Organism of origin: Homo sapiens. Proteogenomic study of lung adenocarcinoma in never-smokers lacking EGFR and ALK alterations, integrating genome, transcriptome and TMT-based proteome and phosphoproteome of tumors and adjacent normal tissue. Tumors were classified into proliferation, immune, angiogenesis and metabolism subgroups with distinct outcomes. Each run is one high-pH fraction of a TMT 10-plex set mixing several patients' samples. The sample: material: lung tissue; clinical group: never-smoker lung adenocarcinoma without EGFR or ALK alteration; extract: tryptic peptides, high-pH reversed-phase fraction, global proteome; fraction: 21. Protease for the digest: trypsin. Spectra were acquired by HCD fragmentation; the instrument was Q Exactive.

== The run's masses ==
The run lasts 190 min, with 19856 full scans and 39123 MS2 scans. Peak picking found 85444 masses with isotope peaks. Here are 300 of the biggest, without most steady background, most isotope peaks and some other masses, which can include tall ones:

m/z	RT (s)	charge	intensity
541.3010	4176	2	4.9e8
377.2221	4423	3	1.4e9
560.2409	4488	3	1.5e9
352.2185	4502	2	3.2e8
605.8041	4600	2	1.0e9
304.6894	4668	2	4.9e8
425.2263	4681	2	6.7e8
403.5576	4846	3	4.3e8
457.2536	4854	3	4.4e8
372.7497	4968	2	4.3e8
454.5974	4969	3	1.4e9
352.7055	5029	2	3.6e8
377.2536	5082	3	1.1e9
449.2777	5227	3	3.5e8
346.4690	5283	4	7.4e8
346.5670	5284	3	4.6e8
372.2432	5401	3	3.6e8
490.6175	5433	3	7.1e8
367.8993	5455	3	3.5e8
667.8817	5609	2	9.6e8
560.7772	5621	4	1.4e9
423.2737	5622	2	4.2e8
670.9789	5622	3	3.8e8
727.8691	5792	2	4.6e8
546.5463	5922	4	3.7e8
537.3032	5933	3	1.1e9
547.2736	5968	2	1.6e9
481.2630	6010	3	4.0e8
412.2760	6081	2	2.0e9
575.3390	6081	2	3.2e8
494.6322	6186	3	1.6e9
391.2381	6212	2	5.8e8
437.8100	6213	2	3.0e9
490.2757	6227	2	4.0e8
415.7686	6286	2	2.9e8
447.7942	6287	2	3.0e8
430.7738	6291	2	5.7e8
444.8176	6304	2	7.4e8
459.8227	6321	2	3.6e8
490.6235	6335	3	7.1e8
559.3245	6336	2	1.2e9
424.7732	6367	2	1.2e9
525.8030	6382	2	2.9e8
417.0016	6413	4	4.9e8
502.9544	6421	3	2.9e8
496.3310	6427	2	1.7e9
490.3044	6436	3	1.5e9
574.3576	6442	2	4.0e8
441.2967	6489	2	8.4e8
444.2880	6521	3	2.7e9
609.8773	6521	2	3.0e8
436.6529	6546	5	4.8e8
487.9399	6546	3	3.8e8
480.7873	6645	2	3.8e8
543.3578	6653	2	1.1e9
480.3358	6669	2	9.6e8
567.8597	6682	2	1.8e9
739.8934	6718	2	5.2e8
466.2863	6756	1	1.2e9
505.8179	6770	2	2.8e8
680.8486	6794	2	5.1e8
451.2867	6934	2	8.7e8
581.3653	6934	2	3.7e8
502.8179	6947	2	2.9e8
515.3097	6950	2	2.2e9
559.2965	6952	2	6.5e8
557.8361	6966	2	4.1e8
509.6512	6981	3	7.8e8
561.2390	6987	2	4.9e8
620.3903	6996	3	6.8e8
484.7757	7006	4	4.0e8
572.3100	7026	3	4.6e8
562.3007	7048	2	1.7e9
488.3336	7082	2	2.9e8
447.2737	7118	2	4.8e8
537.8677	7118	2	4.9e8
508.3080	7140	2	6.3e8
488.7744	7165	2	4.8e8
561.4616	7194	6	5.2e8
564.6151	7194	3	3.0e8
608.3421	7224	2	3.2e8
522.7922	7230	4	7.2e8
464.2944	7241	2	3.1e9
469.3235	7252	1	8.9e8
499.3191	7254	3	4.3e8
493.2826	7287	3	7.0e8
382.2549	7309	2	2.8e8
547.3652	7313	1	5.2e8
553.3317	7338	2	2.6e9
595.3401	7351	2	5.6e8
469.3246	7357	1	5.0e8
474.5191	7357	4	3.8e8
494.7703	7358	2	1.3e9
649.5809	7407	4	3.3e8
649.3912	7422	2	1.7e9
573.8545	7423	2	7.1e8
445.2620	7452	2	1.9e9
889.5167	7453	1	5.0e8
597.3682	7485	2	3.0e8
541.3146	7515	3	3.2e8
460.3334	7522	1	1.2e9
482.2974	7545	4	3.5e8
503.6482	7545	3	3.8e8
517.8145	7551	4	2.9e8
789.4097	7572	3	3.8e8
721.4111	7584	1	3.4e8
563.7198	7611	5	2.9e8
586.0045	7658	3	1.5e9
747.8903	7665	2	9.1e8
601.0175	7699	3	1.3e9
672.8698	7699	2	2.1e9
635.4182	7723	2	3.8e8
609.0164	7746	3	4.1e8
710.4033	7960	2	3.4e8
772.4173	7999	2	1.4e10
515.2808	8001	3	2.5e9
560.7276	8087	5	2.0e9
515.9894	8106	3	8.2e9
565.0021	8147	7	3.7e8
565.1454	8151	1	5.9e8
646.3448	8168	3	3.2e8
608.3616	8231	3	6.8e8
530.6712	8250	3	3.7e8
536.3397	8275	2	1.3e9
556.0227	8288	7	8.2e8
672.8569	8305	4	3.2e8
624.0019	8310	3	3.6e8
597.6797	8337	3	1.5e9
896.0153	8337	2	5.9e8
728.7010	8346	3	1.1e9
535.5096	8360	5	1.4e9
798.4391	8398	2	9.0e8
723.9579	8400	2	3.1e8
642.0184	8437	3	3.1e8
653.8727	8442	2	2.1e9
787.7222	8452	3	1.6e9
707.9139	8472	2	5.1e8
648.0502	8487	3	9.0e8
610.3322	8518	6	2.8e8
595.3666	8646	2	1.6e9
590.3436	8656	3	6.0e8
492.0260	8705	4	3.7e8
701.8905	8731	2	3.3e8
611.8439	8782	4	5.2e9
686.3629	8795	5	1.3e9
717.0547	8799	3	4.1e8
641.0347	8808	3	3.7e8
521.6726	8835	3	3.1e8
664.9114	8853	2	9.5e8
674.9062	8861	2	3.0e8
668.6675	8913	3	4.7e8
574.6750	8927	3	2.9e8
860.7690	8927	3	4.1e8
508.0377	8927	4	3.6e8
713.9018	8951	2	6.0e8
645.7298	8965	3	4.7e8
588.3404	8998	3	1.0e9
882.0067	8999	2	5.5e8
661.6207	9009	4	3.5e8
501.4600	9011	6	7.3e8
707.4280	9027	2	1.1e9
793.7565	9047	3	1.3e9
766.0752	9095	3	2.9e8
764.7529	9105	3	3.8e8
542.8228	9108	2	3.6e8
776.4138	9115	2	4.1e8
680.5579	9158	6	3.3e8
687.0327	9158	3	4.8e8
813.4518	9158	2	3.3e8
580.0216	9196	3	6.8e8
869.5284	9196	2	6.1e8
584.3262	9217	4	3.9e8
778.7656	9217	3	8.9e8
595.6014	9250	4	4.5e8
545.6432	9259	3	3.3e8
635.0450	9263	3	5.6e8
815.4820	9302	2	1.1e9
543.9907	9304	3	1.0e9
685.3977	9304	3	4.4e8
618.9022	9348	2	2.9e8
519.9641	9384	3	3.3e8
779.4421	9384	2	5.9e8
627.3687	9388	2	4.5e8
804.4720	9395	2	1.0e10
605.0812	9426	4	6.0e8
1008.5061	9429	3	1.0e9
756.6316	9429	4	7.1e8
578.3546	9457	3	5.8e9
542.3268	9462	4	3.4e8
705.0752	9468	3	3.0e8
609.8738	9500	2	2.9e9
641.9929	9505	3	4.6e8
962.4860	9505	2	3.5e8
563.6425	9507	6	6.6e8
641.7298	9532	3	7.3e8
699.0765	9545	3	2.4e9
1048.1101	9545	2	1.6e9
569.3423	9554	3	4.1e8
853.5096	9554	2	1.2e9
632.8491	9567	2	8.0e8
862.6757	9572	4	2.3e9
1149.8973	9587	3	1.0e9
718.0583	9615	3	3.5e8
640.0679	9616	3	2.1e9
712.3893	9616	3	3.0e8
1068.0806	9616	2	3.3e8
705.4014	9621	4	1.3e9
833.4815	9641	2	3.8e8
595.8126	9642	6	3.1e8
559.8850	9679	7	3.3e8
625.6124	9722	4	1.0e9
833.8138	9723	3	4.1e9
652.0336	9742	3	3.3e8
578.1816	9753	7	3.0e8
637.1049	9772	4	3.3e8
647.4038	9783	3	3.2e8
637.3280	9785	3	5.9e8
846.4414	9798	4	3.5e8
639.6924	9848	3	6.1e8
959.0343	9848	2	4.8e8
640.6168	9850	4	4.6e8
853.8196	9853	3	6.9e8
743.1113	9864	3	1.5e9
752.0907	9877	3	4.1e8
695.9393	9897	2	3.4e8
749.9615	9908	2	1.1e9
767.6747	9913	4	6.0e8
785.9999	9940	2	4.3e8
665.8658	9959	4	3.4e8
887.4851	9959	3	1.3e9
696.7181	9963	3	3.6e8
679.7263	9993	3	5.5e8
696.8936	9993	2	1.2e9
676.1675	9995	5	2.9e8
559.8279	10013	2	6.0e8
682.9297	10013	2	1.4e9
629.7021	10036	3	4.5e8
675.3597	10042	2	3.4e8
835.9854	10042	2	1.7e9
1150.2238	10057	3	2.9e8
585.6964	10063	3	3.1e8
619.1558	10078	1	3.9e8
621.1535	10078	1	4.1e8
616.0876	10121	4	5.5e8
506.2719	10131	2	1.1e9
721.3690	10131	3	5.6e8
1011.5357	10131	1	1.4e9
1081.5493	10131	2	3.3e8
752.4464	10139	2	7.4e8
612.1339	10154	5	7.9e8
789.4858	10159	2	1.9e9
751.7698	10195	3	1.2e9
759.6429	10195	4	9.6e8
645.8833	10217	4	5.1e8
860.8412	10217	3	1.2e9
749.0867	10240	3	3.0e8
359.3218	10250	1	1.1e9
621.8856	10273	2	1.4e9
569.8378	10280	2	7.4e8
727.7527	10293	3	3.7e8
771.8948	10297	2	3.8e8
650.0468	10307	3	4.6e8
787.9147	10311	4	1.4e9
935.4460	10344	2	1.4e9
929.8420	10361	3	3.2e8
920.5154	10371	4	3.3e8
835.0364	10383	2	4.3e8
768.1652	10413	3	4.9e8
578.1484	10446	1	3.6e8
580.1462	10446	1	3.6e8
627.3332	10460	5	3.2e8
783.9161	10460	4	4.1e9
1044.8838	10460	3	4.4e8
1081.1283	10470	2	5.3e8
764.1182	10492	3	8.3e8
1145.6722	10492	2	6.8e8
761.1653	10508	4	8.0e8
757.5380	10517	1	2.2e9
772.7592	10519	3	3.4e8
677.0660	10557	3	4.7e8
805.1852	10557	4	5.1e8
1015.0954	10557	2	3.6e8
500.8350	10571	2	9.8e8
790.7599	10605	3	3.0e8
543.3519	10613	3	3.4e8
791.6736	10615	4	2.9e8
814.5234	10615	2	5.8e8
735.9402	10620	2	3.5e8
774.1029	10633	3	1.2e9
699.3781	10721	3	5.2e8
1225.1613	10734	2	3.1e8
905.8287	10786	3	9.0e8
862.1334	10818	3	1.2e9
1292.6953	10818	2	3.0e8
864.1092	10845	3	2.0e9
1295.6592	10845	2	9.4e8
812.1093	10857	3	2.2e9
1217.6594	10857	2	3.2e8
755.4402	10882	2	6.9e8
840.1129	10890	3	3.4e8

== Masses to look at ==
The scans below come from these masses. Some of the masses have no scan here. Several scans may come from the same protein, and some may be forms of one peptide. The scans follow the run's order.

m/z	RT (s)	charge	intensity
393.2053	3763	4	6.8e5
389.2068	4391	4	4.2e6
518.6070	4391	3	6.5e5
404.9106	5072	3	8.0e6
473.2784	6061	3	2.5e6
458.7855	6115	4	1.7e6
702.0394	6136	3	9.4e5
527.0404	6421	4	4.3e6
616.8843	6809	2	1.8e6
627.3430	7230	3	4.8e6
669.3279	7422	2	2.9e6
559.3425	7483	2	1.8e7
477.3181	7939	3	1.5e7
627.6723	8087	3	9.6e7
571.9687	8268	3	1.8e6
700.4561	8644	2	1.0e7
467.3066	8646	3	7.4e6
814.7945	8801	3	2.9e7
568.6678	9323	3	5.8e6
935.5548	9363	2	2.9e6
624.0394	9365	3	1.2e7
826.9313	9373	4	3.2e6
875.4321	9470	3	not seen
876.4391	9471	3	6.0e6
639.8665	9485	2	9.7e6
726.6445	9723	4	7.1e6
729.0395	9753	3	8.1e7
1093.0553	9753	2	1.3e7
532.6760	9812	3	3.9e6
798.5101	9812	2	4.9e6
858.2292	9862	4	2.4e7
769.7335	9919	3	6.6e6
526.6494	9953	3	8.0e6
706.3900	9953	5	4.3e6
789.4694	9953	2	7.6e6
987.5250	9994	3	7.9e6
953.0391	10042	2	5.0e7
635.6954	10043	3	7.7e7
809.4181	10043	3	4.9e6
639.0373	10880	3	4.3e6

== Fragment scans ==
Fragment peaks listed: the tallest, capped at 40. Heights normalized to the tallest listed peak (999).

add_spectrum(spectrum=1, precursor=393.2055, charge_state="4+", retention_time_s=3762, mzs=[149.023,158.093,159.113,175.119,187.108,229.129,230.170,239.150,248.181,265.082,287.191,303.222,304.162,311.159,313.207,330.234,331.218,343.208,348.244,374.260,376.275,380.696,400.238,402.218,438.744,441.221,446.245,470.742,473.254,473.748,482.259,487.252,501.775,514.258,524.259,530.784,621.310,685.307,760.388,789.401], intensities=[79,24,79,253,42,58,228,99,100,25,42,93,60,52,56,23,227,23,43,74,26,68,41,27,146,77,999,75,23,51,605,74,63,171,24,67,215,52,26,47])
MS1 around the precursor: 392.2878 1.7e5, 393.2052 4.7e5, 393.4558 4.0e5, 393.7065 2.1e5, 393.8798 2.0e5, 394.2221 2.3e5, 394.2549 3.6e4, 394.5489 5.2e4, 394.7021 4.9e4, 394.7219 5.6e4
Marked peaks:
158.093  y1-NH3
159.113  int. SV-CO
175.119  y1
187.108  int. SV
230.170  intact tag
303.222  a1
304.162  y2
331.218  b1
343.208  int. SVR
438.744  y7-CH4SO++
441.221  y3
446.245  b2
470.742  y7++
482.259  y8-CH4SO++
514.258  y8++
524.259  y4-CH4SO
621.310  y5-CH4SO
685.307  y5
Suggested sequence: [TMT6plex]-TDPSVRPM[Oxidation]HER (confidence 0.99)
From: OCIA domain-containing protein 1 (OCIAD1, Q9NX40)

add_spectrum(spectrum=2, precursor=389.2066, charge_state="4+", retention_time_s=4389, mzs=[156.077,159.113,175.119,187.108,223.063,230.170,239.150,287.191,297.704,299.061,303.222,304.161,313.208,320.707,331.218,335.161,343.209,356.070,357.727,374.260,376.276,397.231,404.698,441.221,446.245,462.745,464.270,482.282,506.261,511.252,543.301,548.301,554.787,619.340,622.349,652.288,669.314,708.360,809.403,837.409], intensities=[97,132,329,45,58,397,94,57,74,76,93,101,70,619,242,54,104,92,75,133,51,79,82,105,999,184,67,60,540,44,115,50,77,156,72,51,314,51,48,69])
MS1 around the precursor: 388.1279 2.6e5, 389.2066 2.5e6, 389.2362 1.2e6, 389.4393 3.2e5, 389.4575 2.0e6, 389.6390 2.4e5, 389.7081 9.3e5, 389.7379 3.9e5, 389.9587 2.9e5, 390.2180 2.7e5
Compared with scan 1, this peptide measures about 16.00 Da lighter. Shared peaks include that scan's b1, b2, y1, y2 and y3. Moved by the same mass, divided by the ion's charge: scan 1's y5 to 669.314, y7++ to 462.745, y8++ to 506.261.
Marked peaks:
159.113  int. SV-CO
175.119  y1
187.108  int. SV
230.170  intact tag
303.222  a1
304.161  y2
331.218  b1
335.161  y5++
343.209  int. SVR
404.698  y6-NH3++
441.221  y3
446.245  b2
462.745  y7++
506.261  y8++
543.301  b3
554.787  y9++
652.288  y5-NH3
669.314  y5
Suggested sequence: [TMT6plex]-TDPSVRPMHER (confidence 0.99)
From: OCIA domain-containing protein 1 (OCIAD1, Q9NX40)

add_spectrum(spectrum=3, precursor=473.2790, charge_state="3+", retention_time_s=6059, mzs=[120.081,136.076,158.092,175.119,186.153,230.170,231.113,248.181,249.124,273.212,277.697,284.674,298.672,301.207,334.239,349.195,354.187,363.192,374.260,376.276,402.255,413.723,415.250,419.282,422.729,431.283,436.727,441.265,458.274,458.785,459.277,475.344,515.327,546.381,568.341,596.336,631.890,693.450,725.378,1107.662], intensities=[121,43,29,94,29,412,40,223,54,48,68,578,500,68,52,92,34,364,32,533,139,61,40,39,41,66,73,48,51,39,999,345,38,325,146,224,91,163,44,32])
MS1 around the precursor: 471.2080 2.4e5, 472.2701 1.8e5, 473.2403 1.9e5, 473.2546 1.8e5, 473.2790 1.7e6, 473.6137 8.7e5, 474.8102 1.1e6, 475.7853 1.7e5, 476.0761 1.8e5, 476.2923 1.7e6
Marked peaks:
120.081  immonium F
230.170  intact tag
273.212  a1
298.672  b4++
301.207  b1
354.187  b5-H2O++
363.192  b5++
374.260  a2
376.276  y1
402.255  b2
431.283  a3
436.727  b6++
441.265  b3-H2O
459.277  b3
475.344  y2
546.381  y3
568.341  a4
596.336  b4
693.450  y4
725.378  b5
Suggested sequence: [TMT6plex]-ATGHEFAVK[TMT6plex] (confidence 0.99)
From: Phosphorylase b kinase gamma catalytic chain, liver/testis isoform (PHKG2, P15735)

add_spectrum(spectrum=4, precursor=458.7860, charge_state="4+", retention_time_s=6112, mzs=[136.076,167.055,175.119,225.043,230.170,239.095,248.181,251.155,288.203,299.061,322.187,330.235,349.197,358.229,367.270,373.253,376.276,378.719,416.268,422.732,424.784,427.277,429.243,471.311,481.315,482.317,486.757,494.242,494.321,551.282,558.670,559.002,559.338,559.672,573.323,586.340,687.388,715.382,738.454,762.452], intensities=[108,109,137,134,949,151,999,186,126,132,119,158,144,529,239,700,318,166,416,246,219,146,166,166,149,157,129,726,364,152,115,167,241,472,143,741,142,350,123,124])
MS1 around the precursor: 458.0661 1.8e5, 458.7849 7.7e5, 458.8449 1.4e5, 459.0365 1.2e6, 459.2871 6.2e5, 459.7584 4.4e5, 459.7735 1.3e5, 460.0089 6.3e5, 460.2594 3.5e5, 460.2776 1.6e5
Marked peaks:
230.170  intact tag
330.235  a1
358.229  b1
367.270  y2++
373.253  y5+++
376.276  y1
416.268  y6+++
424.784  y3++
471.311  b2
494.321  y4-NH3++
586.340  b3
687.388  a4
715.382  b4
Suggested sequence: [TMT6plex]-QIDEIRDK[TMT6plex]K[TMT6plex] (confidence 0.99)
From: DNA repair protein RAD50 (RAD50, Q92878)

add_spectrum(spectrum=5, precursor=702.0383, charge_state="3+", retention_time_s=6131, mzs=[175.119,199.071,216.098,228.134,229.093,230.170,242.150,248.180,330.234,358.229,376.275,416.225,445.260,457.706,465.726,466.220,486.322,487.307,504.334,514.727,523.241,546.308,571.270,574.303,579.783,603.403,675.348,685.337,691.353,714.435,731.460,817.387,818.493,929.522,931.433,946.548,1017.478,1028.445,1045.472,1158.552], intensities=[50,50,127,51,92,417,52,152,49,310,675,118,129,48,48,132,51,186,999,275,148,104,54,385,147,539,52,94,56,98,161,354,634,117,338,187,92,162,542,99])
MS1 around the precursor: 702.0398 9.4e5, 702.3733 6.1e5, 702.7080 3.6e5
Marked peaks:
216.098  int. QS
228.134  int. NL
229.093  int. NN
230.170  intact tag
242.150  int. LQ
330.234  a1
358.229  b1
376.275  y1
445.260  b2
486.322  y2-H2O
487.307  y2-NH3
504.334  y2
546.308  a3
574.303  b3
603.403  y3
685.337  b4-H2O
714.435  y4-NH3
731.460  y4
817.387  b5
818.493  y5
929.522  y6-NH3
931.433  b6
946.548  y6
1017.478  a7
1028.445  b7-NH3
1045.472  b7
1158.552  b8
Suggested sequence: [TMT6plex]-QSEENNNLQSQVQK[TMT6plex] (confidence 0.99)
From: Retrotransposon-derived protein PEG10 (PEG10, Q86TG7)

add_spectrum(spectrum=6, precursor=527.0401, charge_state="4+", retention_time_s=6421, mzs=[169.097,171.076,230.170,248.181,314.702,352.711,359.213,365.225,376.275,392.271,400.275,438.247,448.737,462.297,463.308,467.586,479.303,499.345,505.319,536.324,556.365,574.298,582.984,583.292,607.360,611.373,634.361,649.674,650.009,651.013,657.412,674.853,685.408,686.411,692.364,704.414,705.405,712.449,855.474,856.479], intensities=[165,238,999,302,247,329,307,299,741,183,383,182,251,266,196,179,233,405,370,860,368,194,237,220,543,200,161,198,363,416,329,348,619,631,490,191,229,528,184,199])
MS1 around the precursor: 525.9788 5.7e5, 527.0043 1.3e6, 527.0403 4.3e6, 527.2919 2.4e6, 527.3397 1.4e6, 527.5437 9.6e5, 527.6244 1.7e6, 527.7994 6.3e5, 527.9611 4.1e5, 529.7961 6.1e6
Marked peaks:
230.170  intact tag
314.702  b3++
359.213  b1
376.275  y1
467.586  b9+++
505.319  y2
582.984  y12+++
611.373  b3-NH3
634.361  y3
674.853  y9++
692.364  b9-NH3++
Suggested sequence: [TMT6plex]-ELREPQFRDAEEK[TMT6plex] (confidence 0.99)
From: DNA repair protein RAD50 (RAD50, Q92878)

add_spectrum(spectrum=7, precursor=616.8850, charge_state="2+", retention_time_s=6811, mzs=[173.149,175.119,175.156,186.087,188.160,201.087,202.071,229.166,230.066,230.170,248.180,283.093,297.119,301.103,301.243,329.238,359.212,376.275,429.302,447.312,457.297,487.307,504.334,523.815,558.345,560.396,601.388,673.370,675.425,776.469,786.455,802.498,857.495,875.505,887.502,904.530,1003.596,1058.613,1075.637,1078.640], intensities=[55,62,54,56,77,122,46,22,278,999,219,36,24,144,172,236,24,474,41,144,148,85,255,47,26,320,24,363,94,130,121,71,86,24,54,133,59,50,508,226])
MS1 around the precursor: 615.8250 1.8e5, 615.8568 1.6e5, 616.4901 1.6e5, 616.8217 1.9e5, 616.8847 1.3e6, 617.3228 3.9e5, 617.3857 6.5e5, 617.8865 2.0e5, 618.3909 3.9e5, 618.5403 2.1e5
Marked peaks:
230.170  intact tag
301.243  a1
329.238  b1
376.275  y1
429.302  a2
447.312  y2
457.297  b2
558.345  b3
560.396  y3
673.370  b4
675.425  y4
776.469  y5
786.455  b5
857.495  b6
887.502  y6-NH3
904.530  y6
Suggested sequence: [TMT6plex]-VQTDLAK[TMT6plex] (confidence 0.99)
From: Alpha-2-macroglobulin-like protein 1 (A2ML1, A8K2U0)

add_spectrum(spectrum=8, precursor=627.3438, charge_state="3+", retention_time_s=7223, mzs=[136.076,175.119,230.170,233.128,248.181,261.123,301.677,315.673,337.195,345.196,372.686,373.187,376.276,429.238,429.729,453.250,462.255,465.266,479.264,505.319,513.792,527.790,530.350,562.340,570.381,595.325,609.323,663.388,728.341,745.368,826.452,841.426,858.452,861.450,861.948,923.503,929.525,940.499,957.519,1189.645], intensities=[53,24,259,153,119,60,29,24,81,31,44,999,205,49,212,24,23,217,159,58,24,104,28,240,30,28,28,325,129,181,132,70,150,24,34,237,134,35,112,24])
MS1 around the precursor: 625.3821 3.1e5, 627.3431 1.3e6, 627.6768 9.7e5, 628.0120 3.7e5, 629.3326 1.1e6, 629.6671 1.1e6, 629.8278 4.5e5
Marked peaks:
136.076  immonium Y
230.170  intact tag
233.128  int. PY-CO
261.123  int. PY
315.673  b3++
345.196  b1
373.187  b4++
376.276  y1
429.729  b5++
453.250  y6-H2O++
462.255  y6++
479.264  b6++
505.319  y2
527.790  b7++
562.340  y3
609.323  b8++
663.388  y4
728.341  b4-NH3
745.368  b4
826.452  y5
841.426  b5-NH3
858.452  b5
923.503  y6
929.525  a6
940.499  b6-NH3
957.519  b6
Suggested sequence: [TMT6plex]-DREDLVPYTGEK[TMT6plex] (confidence 0.99)
From: Tropomodulin-1 (TMOD1, P28289)

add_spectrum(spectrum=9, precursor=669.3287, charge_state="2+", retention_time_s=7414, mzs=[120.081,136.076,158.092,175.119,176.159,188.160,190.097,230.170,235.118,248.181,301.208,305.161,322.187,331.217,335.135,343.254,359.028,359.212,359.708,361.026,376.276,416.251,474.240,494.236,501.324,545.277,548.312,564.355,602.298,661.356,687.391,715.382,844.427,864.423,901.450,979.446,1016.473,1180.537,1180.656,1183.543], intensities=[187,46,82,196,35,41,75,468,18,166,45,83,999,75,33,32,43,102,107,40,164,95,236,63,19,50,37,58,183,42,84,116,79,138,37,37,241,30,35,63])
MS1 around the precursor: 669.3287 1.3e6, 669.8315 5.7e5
Marked peaks:
120.081  immonium F
158.092  y1-NH3
175.119  y1
230.170  intact tag
305.161  y2-NH3
322.187  y2
331.217  a1
359.212  b1
474.240  b2
494.236  y4
545.277  b3
602.298  b4
687.391  a5
715.382  b5
844.427  b6
864.423  y8
901.450  b7
979.446  y9
1016.473  b8
Suggested sequence: [TMT6plex]-EDAGLEGDFR (confidence 0.99)
From: Tyrosine-protein kinase Fgr (FGR, P09769)

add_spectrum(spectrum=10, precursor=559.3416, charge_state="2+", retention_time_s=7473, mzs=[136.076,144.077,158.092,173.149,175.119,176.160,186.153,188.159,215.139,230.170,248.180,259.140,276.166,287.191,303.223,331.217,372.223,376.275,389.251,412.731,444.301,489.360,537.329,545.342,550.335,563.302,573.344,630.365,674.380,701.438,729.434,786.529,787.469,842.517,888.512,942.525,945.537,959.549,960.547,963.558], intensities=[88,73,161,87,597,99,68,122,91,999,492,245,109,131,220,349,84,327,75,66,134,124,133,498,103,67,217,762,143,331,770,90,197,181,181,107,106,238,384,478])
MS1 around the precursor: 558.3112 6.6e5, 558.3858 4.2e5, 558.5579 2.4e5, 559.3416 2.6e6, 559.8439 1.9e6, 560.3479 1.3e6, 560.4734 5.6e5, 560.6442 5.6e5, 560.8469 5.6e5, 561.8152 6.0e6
Marked peaks:
158.092  y1-NH3
175.119  y1
215.139  int. IT
230.170  intact tag
259.140  y2-NH3
276.166  y2
303.223  a1
331.217  b1
372.223  y3-NH3
389.251  y3
444.301  b2
545.342  y5
550.335  prec-H2O++
573.344  b3
630.365  b4
674.380  y6
701.438  a5
729.434  b5
787.469  y7
842.517  b6
Suggested sequence: [TMT6plex]-TLEGVITR (confidence 0.99)
From: DNA repair protein RAD50 (RAD50, Q92878)

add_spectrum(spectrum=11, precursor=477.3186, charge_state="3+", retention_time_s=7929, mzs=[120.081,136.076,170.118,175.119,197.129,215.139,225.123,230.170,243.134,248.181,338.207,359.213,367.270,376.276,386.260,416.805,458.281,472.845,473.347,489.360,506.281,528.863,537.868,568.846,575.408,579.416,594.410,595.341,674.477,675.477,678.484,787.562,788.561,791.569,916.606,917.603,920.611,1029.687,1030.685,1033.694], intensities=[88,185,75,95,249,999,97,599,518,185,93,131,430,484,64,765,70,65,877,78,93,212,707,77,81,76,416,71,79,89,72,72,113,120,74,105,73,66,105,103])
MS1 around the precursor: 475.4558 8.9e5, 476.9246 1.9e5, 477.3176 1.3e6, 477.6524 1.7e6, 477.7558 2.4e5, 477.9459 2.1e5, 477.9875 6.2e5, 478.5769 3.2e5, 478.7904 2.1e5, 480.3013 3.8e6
Marked peaks:
215.139  a2
225.123  b2-H2O
230.170  intact tag
243.134  b2
338.207  b3-H2O
367.270  y2++
376.276  y1
416.805  y3++
473.347  y4++
528.863  y5-H2O++
537.868  y5++
594.410  y6++
Suggested sequence: ELLEIVK[TMT6plex]K[TMT6plex] (confidence 0.99)
From: S-adenosylmethionine synthase isoform type-2 (MAT2A, P31153)

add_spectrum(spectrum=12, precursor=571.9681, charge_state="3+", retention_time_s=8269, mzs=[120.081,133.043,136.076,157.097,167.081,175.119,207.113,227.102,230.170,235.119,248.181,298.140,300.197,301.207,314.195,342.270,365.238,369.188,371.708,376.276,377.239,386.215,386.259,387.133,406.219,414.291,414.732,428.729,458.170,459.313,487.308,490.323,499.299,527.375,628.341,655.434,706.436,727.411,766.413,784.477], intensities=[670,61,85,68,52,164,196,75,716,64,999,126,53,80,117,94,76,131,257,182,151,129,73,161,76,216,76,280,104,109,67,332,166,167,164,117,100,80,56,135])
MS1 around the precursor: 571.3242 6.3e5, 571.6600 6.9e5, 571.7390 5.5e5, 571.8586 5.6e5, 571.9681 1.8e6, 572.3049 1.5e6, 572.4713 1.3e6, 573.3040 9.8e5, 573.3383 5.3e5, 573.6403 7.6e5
Marked peaks:
120.081  immonium F
175.119  y1
230.170  intact tag
314.195  b3++
369.188  y3-NH3
371.708  b4++
377.239  b1
386.215  y3
428.729  b5++
490.323  b2
499.299  y4
628.341  y5
727.411  y6
Suggested sequence: [TMT6plex]-FLHDNMVEIPNR (confidence 0.99)
From: DNA ligase 3 (LIG3, P49916)

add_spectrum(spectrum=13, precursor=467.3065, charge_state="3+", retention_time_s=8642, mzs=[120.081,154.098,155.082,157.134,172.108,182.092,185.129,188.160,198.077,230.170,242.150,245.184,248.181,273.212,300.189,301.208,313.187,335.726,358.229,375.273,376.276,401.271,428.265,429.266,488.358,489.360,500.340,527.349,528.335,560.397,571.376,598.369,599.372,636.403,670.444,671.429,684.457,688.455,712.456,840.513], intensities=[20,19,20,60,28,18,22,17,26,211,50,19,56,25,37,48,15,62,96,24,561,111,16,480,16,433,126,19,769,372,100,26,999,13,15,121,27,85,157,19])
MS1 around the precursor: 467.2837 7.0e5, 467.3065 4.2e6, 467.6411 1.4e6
Marked peaks:
157.134  int. AL-CO
185.129  int. AL
230.170  intact tag
242.150  int. LQ
245.184  y2++
273.212  a1
301.208  b1
313.187  int. ALQ
358.229  b2
376.276  y1
401.271  y5++
429.266  b3
489.360  y2
500.340  a4
528.335  b4
560.397  y3
571.376  a5
599.372  b5
670.444  y4-H2O
671.429  y4-NH3
684.457  a6
688.455  y4
712.456  b6
840.513  b7
Suggested sequence: [TMT6plex]-AGAVALQALK[TMT6plex] (confidence 0.99)
From: Villin-like protein (VILL, O15195)

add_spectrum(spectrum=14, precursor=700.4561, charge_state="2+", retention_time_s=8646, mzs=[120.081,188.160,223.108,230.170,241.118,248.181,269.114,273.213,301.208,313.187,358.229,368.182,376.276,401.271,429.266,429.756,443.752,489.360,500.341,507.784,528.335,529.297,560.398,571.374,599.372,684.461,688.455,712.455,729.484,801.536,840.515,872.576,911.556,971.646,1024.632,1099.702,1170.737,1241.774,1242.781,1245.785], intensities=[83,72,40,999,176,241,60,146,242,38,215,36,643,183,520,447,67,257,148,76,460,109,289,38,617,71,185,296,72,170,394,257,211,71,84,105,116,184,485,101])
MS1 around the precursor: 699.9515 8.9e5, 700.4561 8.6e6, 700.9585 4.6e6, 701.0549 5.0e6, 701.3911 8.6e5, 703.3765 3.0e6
Same neutral mass as scan 13, at another charge and at about the same time. The peaks in common include that scan's b5, b6, b7, y1, y2, y3, y4 and y5++.
Marked peaks:
230.170  intact tag
273.213  a1
301.208  b1
313.187  int. ALQ
358.229  b2
376.276  y1
401.271  y5++
429.266  b3
489.360  y2
500.341  a4
528.335  b4
560.398  y3
571.374  a5
599.372  b5
684.461  a6
688.455  y4
712.455  b6
801.536  y5
840.515  b7
872.576  y6
911.556  b8
971.646  y7
1024.632  b9
1099.702  y9
Suggested sequence: [TMT6plex]-AGAVALQALK[TMT6plex] (confidence 0.99)
From: Villin-like protein (VILL, O15195)

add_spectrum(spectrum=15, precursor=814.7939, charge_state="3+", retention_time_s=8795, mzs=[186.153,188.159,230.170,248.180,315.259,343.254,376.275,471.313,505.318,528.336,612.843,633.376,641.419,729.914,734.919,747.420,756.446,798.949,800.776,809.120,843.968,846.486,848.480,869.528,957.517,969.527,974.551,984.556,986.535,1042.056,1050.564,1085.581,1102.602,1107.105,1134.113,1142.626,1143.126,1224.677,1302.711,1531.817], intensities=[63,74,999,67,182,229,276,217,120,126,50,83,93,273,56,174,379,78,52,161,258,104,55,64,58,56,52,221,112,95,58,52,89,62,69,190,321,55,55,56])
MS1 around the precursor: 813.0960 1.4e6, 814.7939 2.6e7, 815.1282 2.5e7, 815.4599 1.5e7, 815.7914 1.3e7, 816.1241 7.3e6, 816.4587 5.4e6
Marked peaks:
230.170  intact tag
315.259  a1
343.254  b1
376.275  y1
471.313  b2
505.318  y2
528.336  b3
612.843  b9-NH3++
633.376  y3
641.419  b4
729.914  y10++
734.919  b11++
747.420  y4
756.446  b5
798.949  b12++
809.120  prec-NH3+++
843.968  y12++
846.486  y5
848.480  b13++
869.528  b6
957.517  y6-NH3
969.527  b15++
974.551  y6
984.556  b7
986.535  y15++
1042.056  y16-NH3++
1050.564  y16++
1085.581  y7-NH3
1102.602  y7
1224.677  b9-NH3
1302.711  y9
Suggested sequence: [TMT6plex]-LQGIDLDRTVQQVNQEK[TMT6plex] (confidence 0.99)
From: DNA repair protein RAD50 (RAD50, Q92878)

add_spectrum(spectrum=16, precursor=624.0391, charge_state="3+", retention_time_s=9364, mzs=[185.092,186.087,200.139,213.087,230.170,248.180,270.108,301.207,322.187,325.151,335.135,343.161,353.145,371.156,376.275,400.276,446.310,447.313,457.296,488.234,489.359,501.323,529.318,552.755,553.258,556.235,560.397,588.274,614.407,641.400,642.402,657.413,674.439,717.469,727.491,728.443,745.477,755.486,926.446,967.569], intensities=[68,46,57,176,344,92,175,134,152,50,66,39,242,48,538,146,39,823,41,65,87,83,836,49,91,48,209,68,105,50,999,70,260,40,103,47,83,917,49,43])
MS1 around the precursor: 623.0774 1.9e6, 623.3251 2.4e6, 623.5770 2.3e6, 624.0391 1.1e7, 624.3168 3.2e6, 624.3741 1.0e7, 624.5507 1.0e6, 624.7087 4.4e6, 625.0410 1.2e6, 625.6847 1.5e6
Marked peaks:
185.092  int. PD-CO
186.087  int. AN
213.087  int. PD
230.170  intact tag
270.108  int. PDG
301.207  b1
371.156  int. PDGT
376.275  y1
400.276  b2
447.313  y2
501.323  a3
529.318  b3
556.235  int. PDGTAN
560.397  y3
614.407  a4
642.402  b4
657.413  y4-NH3
674.439  y4
727.491  a5
728.443  y5-NH3
745.477  y5
755.486  b5
967.569  b7
Suggested sequence: [TMT6plex]-AVELLPDGTANLAK[TMT6plex] (confidence 0.99)
From: Coiled-coil domain-containing protein 22 (CCDC22, O60826)

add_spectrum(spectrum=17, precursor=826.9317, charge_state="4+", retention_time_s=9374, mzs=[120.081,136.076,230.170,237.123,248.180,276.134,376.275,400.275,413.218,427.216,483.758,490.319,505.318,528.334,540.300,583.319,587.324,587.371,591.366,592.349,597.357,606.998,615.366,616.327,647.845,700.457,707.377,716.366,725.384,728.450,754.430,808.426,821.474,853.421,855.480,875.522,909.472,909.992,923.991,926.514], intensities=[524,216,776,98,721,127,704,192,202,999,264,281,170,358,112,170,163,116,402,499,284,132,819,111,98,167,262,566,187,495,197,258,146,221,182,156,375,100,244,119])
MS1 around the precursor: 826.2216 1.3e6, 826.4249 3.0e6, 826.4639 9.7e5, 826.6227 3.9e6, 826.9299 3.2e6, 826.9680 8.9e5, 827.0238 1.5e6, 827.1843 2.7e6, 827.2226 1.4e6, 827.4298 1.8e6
Marked peaks:
230.170  intact tag
376.275  y1
427.216  b5++
483.758  b6++
505.318  y2
540.300  b7++
587.324  b3
592.349  y3
647.845  b10++
707.377  y4
716.366  b4
808.426  y5
853.421  b5
909.472  y6
Suggested sequence: [TMT6plex]-DLEEHIISAGLADM[Oxidation]VAAAETITTDSEK[TMT6plex] (confidence 0.90)
From: Cullin-5 (CUL5, Q93034)

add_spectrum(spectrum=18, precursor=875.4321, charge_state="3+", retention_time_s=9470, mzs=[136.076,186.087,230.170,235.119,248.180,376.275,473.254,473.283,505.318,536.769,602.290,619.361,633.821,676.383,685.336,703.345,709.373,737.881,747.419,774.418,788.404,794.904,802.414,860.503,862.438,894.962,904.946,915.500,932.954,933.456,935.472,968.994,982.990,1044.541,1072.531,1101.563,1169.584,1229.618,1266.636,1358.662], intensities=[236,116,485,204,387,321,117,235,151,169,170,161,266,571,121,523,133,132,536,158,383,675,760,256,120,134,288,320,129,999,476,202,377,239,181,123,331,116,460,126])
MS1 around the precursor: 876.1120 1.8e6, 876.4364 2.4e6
Marked peaks:
186.087  int. GQ
230.170  intact tag
235.119  int. PH
473.254  b2
473.283  y5
536.769  y9++
633.821  y11++
685.336  b4-H2O
703.345  b4
774.418  a5
788.404  y7
802.414  b5
915.500  b6
935.472  y8
1044.541  b7
1072.531  y9
1101.563  b8
1169.584  y10
1229.618  b9
1266.636  y11
1358.662  b10
Suggested sequence: [TMT6plex]-NEETVLEGQEPPHFWEALGGR (confidence 0.99)
From: Villin-like protein (VILL, O15195)

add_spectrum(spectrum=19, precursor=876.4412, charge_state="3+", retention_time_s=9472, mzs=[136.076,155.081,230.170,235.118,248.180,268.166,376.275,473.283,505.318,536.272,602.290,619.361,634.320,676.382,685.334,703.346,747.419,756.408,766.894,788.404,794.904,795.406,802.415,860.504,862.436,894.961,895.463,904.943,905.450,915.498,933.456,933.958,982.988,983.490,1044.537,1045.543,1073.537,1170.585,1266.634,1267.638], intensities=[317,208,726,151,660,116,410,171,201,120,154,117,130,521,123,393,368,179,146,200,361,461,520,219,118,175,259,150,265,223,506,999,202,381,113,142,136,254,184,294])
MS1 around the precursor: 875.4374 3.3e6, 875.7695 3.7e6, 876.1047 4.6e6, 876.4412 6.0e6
Marked peaks:
230.170  intact tag
473.283  y5
685.334  b4-H2O
703.346  b4
788.404  y7
802.415  b5
915.498  b6
1044.537  b7
1045.543  b7 13C
1266.634  y11
1267.638  y11 13C
Suggested sequence: [TMT6plex]-NEETVLEGQEPPHFWEALGGR via the M+3 peak (confidence 0.90)
From: Villin-like protein (VILL, O15195)

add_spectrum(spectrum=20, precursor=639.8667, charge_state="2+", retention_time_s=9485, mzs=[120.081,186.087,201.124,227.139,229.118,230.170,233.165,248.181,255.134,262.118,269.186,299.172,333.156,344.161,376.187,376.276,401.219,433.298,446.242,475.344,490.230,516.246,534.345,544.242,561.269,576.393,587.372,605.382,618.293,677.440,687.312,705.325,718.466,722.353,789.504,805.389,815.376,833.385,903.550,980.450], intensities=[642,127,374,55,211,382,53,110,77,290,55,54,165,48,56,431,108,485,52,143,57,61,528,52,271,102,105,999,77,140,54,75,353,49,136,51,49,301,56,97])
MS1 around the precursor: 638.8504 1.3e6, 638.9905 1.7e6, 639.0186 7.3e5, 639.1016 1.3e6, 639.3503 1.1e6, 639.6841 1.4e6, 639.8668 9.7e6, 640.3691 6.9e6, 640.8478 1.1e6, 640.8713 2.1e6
Marked peaks:
120.081  immonium F
186.087  int. NA
201.124  a2
229.118  b2
230.170  intact tag
262.118  int. FN
299.172  int. NAI
333.156  int. FNA
376.187  b3
376.276  y1
433.298  y2
446.242  int. LFNA
490.230  b4
534.345  y3
544.242  b5-NH3
561.269  b5
587.372  y4-H2O
605.382  y4
718.466  y5
789.504  y6
903.550  y7
Suggested sequence: DLFNAIATGK[TMT6plex] (confidence 0.99)
From: Catalase (CAT, P04040)

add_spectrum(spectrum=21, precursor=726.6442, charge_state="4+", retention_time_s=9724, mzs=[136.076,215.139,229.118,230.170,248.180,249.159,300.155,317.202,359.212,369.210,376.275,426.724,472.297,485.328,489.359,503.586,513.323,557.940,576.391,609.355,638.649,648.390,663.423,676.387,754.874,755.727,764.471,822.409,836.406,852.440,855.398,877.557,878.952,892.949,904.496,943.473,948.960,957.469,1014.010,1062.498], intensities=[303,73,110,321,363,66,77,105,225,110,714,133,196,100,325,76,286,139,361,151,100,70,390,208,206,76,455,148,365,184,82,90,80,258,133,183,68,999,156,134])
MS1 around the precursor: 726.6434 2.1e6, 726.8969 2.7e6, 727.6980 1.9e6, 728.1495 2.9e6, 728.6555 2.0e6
Marked peaks:
136.076  immonium Y
215.139  int. IT
230.170  intact tag
359.212  b1
369.210  b4++
376.275  y1
426.724  b5++
472.297  b2
489.359  y2
503.586  b10+++
557.940  b11+++
576.391  y3
609.355  b3
638.649  b13+++
663.423  y4
754.874  b10++
764.471  y5
836.406  b11++
852.440  b5
877.557  y6
892.949  b12++
948.960  b13-NH3++
957.469  b13++
1014.010  b14++
Suggested sequence: [TMT6plex]-EIHQDWANREYIEIITSSIK[TMT6plex] (confidence 0.99)
From: Protein BRICK1 (BRK1, Q8WUW1)

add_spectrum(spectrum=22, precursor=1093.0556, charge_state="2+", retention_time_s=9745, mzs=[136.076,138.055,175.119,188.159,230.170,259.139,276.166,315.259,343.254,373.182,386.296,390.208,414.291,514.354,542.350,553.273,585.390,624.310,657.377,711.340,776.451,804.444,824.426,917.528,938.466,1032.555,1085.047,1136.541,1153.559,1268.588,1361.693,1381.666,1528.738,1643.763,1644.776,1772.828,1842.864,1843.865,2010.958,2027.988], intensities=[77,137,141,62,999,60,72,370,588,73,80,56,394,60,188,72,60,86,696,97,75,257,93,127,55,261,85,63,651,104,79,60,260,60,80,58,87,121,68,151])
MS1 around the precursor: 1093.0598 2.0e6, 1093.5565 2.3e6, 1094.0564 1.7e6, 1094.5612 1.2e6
Marked peaks:
136.076  immonium Y
175.119  y1
230.170  intact tag
259.139  y2-NH3
276.166  y2
315.259  a1
343.254  b1
373.182  y3-NH3
386.296  a2
390.208  y3
414.291  b2
514.354  a3
542.350  b3
553.273  y4
624.310  y5
657.377  b4
711.340  y6
776.451  a5
804.444  b5
824.426  y7
917.528  b6
938.466  y8
1032.555  b7
1136.541  y10-NH3
1153.559  y10
1268.588  y11
1361.693  b10
1381.666  y12
1528.738  y13
1643.763  y14
1644.776  y14 13C
1842.864  y16
1843.865  y16 13C
Suggested sequence: [TMT6plex]-LAQDFLDSQNLSAYNTR (confidence 0.99)
From: Dipeptidyl peptidase 3 (DPP3, Q9NY33)

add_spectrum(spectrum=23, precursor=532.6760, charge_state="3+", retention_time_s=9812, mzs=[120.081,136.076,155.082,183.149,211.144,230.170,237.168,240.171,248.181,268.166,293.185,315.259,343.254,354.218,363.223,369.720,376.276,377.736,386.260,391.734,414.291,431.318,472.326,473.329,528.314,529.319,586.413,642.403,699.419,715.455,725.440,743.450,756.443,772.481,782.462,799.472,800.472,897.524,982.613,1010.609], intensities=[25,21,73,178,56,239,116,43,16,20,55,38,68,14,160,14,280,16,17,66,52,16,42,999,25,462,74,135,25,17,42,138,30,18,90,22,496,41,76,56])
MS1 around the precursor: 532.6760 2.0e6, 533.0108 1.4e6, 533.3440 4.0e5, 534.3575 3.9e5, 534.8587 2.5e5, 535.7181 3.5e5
Marked peaks:
155.082  int. GP
183.149  int. PI-CO
211.144  int. PI
230.170  intact tag
237.168  y2++
268.166  int. GPI
315.259  a1
343.254  b1
376.276  y1
414.291  b2
473.329  y2
529.319  b3
586.413  y3
642.403  b4
715.455  a5
725.440  b5-H2O
743.450  b5
772.481  a6
782.462  b6-H2O
800.472  b6
897.524  b7
982.613  a8
1010.609  b8
Suggested sequence: [TMT6plex]-LADLTGPIIPK[TMT6plex] (confidence 0.99)
From: Tropomodulin-1 (TMOD1, P28289)

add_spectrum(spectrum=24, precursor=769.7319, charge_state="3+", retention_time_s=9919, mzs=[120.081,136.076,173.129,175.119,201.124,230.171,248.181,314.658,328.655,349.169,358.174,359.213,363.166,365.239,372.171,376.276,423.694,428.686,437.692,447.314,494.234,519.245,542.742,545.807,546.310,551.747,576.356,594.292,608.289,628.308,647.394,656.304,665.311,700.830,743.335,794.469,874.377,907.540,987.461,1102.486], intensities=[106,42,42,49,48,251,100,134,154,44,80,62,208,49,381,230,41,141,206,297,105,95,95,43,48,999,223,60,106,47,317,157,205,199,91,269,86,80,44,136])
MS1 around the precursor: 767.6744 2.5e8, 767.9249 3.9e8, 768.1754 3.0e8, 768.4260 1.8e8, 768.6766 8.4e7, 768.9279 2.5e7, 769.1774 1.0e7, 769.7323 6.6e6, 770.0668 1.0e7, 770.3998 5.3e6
Marked peaks:
120.081  immonium F
230.171  intact tag
328.655  b3++
359.213  b1
363.166  b4-H2O++
372.171  b4++
376.276  y1
428.686  b5-H2O++
437.692  b5++
447.314  y2
494.234  b6++
519.245  b2
542.742  b7-H2O++
551.747  b7++
576.356  y3
608.289  b8++
628.308  a3
647.394  y4
656.304  b3
665.311  b9++
700.830  b10++
743.335  b4
794.469  y5
874.377  b5
907.540  y6
987.461  b6
1102.486  b7
Suggested sequence: [TMT6plex]-EC[Carbamidomethyl]HSMLDINALFAEAK[TMT6plex] (confidence 0.99)
From: Biogenesis of lysosome-related organelles complex 1 subunit 6 (BLOC1S6, Q9UL45)

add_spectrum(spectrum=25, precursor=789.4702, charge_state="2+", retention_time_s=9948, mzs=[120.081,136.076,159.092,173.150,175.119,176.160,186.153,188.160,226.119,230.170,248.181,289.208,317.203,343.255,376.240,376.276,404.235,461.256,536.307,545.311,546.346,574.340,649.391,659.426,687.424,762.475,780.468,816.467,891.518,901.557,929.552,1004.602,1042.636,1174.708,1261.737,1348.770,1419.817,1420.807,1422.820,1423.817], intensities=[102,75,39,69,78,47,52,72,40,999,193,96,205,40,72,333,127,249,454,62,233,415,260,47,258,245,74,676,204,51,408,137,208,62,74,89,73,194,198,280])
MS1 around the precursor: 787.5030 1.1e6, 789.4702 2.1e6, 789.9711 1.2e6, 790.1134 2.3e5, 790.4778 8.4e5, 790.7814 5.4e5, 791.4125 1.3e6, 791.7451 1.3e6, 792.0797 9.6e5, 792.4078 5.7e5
Marked peaks:
230.170  intact tag
289.208  a1
317.203  b1
376.240  a2
376.276  y1
404.235  b2
461.256  b3
536.307  y2
546.346  a4
574.340  b4
649.391  y3
659.426  a5
687.424  b5
762.475  y4
780.468  prec-H2O++
816.467  b6
891.518  y5
901.557  a7
929.552  b7
1004.602  y6
1042.636  b8
1174.708  y8
1261.737  y9
Suggested sequence: [TMT6plex]-SSGLLELIC[Carbamidomethyl]K[TMT6plex] (confidence 0.99)
From: Calcium homeostasis modulator protein 5 (CALHM5, Q8N5C1)

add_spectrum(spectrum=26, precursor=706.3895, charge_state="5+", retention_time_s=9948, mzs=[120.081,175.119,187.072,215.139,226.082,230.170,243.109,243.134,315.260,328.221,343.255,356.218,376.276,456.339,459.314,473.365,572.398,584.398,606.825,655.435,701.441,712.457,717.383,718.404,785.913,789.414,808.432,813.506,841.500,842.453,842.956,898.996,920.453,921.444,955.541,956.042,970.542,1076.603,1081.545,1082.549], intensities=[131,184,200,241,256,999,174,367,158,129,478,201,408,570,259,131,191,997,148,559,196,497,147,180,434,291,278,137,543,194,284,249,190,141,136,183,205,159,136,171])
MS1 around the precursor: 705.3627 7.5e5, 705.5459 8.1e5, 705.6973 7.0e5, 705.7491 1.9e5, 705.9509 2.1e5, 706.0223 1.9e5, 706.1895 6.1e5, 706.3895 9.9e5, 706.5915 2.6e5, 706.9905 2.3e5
Marked peaks:
120.081  immonium F
230.170  intact tag
315.260  a1
343.255  b1
356.218  int. LEL
376.276  y1
456.339  b2
459.314  y2-CH4SO
572.398  y3-CH4SO
584.398  b3
655.435  b4
701.441  y4-CH4SO
712.457  b5
813.506  a6
841.500  b6
970.542  b7
Suggested sequence: [TMT6plex]-LLQAGEENQVLELLIHRDGEFQELM[Oxidation]K[TMT6plex] via the M+1 peak (confidence 0.90)
From: Mediator of RNA polymerase II transcription subunit 4 (MED4, Q9NPJ6)

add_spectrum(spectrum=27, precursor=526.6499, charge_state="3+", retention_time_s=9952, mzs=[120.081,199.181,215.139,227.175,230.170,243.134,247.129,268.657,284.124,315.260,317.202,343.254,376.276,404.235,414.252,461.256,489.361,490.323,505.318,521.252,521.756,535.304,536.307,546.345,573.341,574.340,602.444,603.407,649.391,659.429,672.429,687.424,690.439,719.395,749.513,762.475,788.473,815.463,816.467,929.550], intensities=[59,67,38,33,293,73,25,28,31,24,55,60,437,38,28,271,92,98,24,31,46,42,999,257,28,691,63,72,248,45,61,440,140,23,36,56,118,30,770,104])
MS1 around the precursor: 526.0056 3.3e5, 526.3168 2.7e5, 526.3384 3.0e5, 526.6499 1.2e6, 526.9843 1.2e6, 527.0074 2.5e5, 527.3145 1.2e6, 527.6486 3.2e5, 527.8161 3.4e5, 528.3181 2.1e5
Same neutral mass as scan 25, at another charge and at about the same time. Recurring here: scan 25's b4, b5, b6, b7, y1, y2, y3 and y4.
Marked peaks:
199.181  int. LL-CO
215.139  int. LE-CO
227.175  int. LL
230.170  intact tag
243.134  int. LE
268.657  y2++
317.202  b1
376.276  y1
404.235  b2
461.256  b3
536.307  y2
546.345  a4
574.340  b4
649.391  y3
659.429  a5
687.424  b5
762.475  y4
788.473  a6
816.467  b6
929.550  b7
Suggested sequence: [TMT6plex]-SSGLLELIC[Carbamidomethyl]K[TMT6plex] (confidence 0.99)
From: Calcium homeostasis modulator protein 5 (CALHM5, Q8N5C1)

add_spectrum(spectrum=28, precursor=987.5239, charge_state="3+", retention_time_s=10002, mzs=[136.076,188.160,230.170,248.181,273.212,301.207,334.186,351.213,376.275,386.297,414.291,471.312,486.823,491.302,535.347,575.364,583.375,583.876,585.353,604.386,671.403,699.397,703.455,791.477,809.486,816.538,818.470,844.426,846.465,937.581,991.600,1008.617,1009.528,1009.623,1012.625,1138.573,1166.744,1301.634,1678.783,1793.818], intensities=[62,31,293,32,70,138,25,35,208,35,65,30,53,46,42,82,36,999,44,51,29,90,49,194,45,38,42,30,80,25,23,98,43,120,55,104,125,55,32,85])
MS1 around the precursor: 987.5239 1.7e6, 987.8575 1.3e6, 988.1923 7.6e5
Marked peaks:
136.076  immonium Y
230.170  intact tag
273.212  a1
301.207  b1
351.213  int. PPR
376.275  y1
386.297  a2
414.291  b2
471.312  b3
486.823  y6++
491.302  y2
535.347  y7++
575.364  y8-NH3++
583.876  y8++
585.353  b4
604.386  y3
671.403  a5
699.397  b5
703.455  y4
816.538  y5
818.470  a6
846.465  b6
1009.528  b7
1138.573  b8
1166.744  y8
1301.634  b9
1678.783  b12
1793.818  b13
Suggested sequence: [TMT6plex]-ALGNNFYEYYVDDPPRIVLDK[TMT6plex] via the M+1 peak (confidence 0.99)
From: GTP cyclohydrolase 1 feedback regulatory protein (GCHFR, P30047)

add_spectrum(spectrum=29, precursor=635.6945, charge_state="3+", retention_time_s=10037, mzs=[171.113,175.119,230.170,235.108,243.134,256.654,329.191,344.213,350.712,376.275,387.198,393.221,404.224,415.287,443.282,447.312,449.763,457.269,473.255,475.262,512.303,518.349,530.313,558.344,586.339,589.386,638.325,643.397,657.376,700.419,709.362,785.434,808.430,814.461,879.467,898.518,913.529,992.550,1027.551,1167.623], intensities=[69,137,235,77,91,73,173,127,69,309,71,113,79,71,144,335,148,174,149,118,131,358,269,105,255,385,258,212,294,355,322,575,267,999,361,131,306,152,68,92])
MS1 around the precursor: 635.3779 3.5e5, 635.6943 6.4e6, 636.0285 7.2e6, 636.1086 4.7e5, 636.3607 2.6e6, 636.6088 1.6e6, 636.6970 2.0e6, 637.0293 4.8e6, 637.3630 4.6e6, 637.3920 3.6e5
Marked peaks:
171.113  int. LG
175.119  y1
230.170  intact tag
235.108  int. AY
344.213  b1
387.198  y3-NH3
404.224  y3
415.287  a2
443.282  b2
475.262  y4
512.303  b3-H2O
530.313  b3
638.325  y5
643.397  b4
700.419  b5
709.362  y6
808.430  y7
814.461  b6
879.467  y8
913.529  b7
992.550  y9
Suggested sequence: [TMT6plex]-NVSLGNVLAVAYATQR (confidence 0.99)
From: Dipeptidyl peptidase 3 (DPP3, Q9NY33)

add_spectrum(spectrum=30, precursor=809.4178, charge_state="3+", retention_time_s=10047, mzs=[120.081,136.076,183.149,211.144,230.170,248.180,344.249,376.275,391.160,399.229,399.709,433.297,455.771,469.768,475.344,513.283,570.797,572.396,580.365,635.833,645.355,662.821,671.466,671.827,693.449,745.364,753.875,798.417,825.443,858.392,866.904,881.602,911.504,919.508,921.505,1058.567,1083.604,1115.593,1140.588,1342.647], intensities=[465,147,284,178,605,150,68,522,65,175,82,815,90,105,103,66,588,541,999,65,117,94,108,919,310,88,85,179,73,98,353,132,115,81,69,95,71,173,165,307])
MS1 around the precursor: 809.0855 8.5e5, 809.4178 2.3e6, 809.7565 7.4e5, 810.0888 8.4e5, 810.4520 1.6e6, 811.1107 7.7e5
Marked peaks:
120.081  immonium F
136.076  immonium Y
230.170  intact tag
376.275  y1
391.160  int. DFQ
433.297  y2
469.768  b5++
513.283  b6++
570.797  b7++
580.365  y3
645.355  b3-NH3
662.821  b9-H2O++
671.827  b9++
693.449  y4
745.364  b10++
825.443  b4
858.392  b12-NH3++
866.904  b12++
919.508  y6-NH3
921.505  b5-NH3
1083.604  y7
1140.588  b7
1342.647  b9
Suggested sequence: [TMT6plex]-REFYLSDSDFQDIFGK[TMT6plex] via the M+1 peak (confidence 0.99)
From: Villin-like protein (VILL, O15195)

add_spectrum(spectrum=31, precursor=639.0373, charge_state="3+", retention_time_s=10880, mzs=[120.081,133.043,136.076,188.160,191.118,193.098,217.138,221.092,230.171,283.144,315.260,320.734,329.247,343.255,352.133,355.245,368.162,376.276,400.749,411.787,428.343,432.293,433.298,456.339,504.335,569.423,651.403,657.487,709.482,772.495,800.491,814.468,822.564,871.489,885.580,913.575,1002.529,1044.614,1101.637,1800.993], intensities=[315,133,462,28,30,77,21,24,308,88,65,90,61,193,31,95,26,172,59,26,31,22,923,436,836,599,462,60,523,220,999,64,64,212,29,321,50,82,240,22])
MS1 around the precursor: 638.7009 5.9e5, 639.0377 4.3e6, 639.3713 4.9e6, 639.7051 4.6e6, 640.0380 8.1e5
Marked peaks:
120.081  immonium F
133.043  immonium C(cam)
136.076  immonium Y
193.098  int. GY-CO
221.092  int. GY
230.171  intact tag
315.260  a1
343.255  b1
352.133  int. MGY
368.162  int. GYF
376.276  y1
428.343  a2
433.298  y2
456.339  b2
504.335  y3
569.423  b3
651.403  y4
772.495  a5
800.491  b5
814.468  y5
871.489  y6
885.580  a6
913.575  b6
1002.529  y7
1044.614  b7
1101.637  b8
Suggested sequence: [TMT6plex]-LILAC[Carbamidomethyl]IMGYFAGK[TMT6plex] (confidence 0.99)
From: OCIA domain-containing protein 1 (OCIAD1, Q9NX40)

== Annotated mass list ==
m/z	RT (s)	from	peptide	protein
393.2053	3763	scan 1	[TMT6plex]-TDPSVRPM[Oxidation]HER	OCIAD1
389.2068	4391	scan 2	[TMT6plex]-TDPSVRPMHER	OCIAD1
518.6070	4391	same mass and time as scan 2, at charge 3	[TMT6plex]-TDPSVRPMHER	OCIAD1
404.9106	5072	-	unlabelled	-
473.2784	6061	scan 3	[TMT6plex]-ATGHEFAVK[TMT6plex]	PHKG2
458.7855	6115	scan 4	[TMT6plex]-QIDEIRDK[TMT6plex]K[TMT6plex]	RAD50
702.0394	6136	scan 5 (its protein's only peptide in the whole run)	[TMT6plex]-QSEENNNLQSQVQK[TMT6plex]	PEG10 (rests on one peptide)
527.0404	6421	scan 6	[TMT6plex]-ELREPQFRDAEEK[TMT6plex]	RAD50
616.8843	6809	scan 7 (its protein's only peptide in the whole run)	[TMT6plex]-VQTDLAK[TMT6plex]	A2ML1 (rests on one peptide)
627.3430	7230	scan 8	[TMT6plex]-DREDLVPYTGEK[TMT6plex]	TMOD1
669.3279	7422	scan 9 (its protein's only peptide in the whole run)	[TMT6plex]-EDAGLEGDFR	FGR (rests on one peptide)
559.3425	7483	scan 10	[TMT6plex]-TLEGVITR	RAD50
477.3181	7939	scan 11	ELLEIVK[TMT6plex]K[TMT6plex]	MAT2A
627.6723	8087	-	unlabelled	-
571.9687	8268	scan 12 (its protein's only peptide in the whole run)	[TMT6plex]-FLHDNMVEIPNR	LIG3 (rests on one peptide)
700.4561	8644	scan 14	[TMT6plex]-AGAVALQALK[TMT6plex]	VILL
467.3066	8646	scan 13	[TMT6plex]-AGAVALQALK[TMT6plex]	VILL
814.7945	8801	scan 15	[TMT6plex]-LQGIDLDRTVQQVNQEK[TMT6plex]	RAD50
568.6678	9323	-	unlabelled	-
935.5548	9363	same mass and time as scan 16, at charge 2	[TMT6plex]-AVELLPDGTANLAK[TMT6plex]	CCDC22
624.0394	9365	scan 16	[TMT6plex]-AVELLPDGTANLAK[TMT6plex]	CCDC22
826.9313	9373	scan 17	[TMT6plex]-DLEEHIISAGLADM[Oxidation]VAAAETITTDSEK[TMT6plex]	CUL5
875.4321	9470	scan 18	[TMT6plex]-NEETVLEGQEPPHFWEALGGR	VILL
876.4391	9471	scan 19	[TMT6plex]-NEETVLEGQEPPHFWEALGGR via the M+3 peak	VILL
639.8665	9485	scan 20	DLFNAIATGK[TMT6plex]	CAT
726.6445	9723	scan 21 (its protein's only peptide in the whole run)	[TMT6plex]-EIHQDWANREYIEIITSSIK[TMT6plex]	BRK1 (rests on one peptide)
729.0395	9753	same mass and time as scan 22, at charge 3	[TMT6plex]-LAQDFLDSQNLSAYNTR	DPP3
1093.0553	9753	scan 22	[TMT6plex]-LAQDFLDSQNLSAYNTR	DPP3
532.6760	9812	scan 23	[TMT6plex]-LADLTGPIIPK[TMT6plex]	TMOD1
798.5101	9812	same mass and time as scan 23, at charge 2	[TMT6plex]-LADLTGPIIPK[TMT6plex]	TMOD1
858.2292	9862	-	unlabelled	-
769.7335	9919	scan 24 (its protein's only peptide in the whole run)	[TMT6plex]-EC[Carbamidomethyl]HSMLDINALFAEAK[TMT6plex]	BLOC1S6 (rests on one peptide)
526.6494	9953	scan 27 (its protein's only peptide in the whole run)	[TMT6plex]-SSGLLELIC[Carbamidomethyl]K[TMT6plex]	CALHM5 (rests on one peptide)
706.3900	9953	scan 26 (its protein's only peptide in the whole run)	[TMT6plex]-LLQAGEENQVLELLIHRDGEFQELM[Oxidation]K[TMT6plex] via the M+1 peak	MED4 (rests on one peptide)
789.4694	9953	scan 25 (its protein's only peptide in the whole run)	[TMT6plex]-SSGLLELIC[Carbamidomethyl]K[TMT6plex]	CALHM5 (rests on one peptide)
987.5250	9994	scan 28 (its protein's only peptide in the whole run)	[TMT6plex]-ALGNNFYEYYVDDPPRIVLDK[TMT6plex] via the M+1 peak	GCHFR (rests on one peptide)
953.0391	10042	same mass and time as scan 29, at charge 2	[TMT6plex]-NVSLGNVLAVAYATQR	DPP3
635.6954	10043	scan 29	[TMT6plex]-NVSLGNVLAVAYATQR	DPP3
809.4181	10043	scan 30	[TMT6plex]-REFYLSDSDFQDIFGK[TMT6plex] via the M+1 peak	VILL
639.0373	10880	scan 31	[TMT6plex]-LILAC[Carbamidomethyl]IMGYFAGK[TMT6plex]	OCIAD1

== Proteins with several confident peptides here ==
- Scans 1, 2 and 31: 2 peptides of OCIA domain-containing protein 1 (OCIAD1, Q9NX40). These scans cover residues 79-91 and 218-228 of its 245 residues.
- Scans 4, 6, 10 and 15: 4 peptides of DNA repair protein RAD50 (RAD50, Q92878). These scans cover residues 113-120, 428-436, 816-832 and 1091-1103 of its 1312 residues.
- Scans 8 and 23: 2 peptides of Tropomodulin-1 (TMOD1, P28289). These scans cover residues 80-91 and 344-354 of its 359 residues.
- Scans 13, 14, 18, 19 and 30: 3 peptides of Villin-like protein (VILL, O15195). These scans cover residues 574-594, 751-760 and 818-833 of its 856 residues.
- Scans 22 and 29: 2 peptides of Dipeptidyl peptidase 3 (DPP3, Q9NY33). These scans cover residues 183-199 and 406-421 of its 737 residues.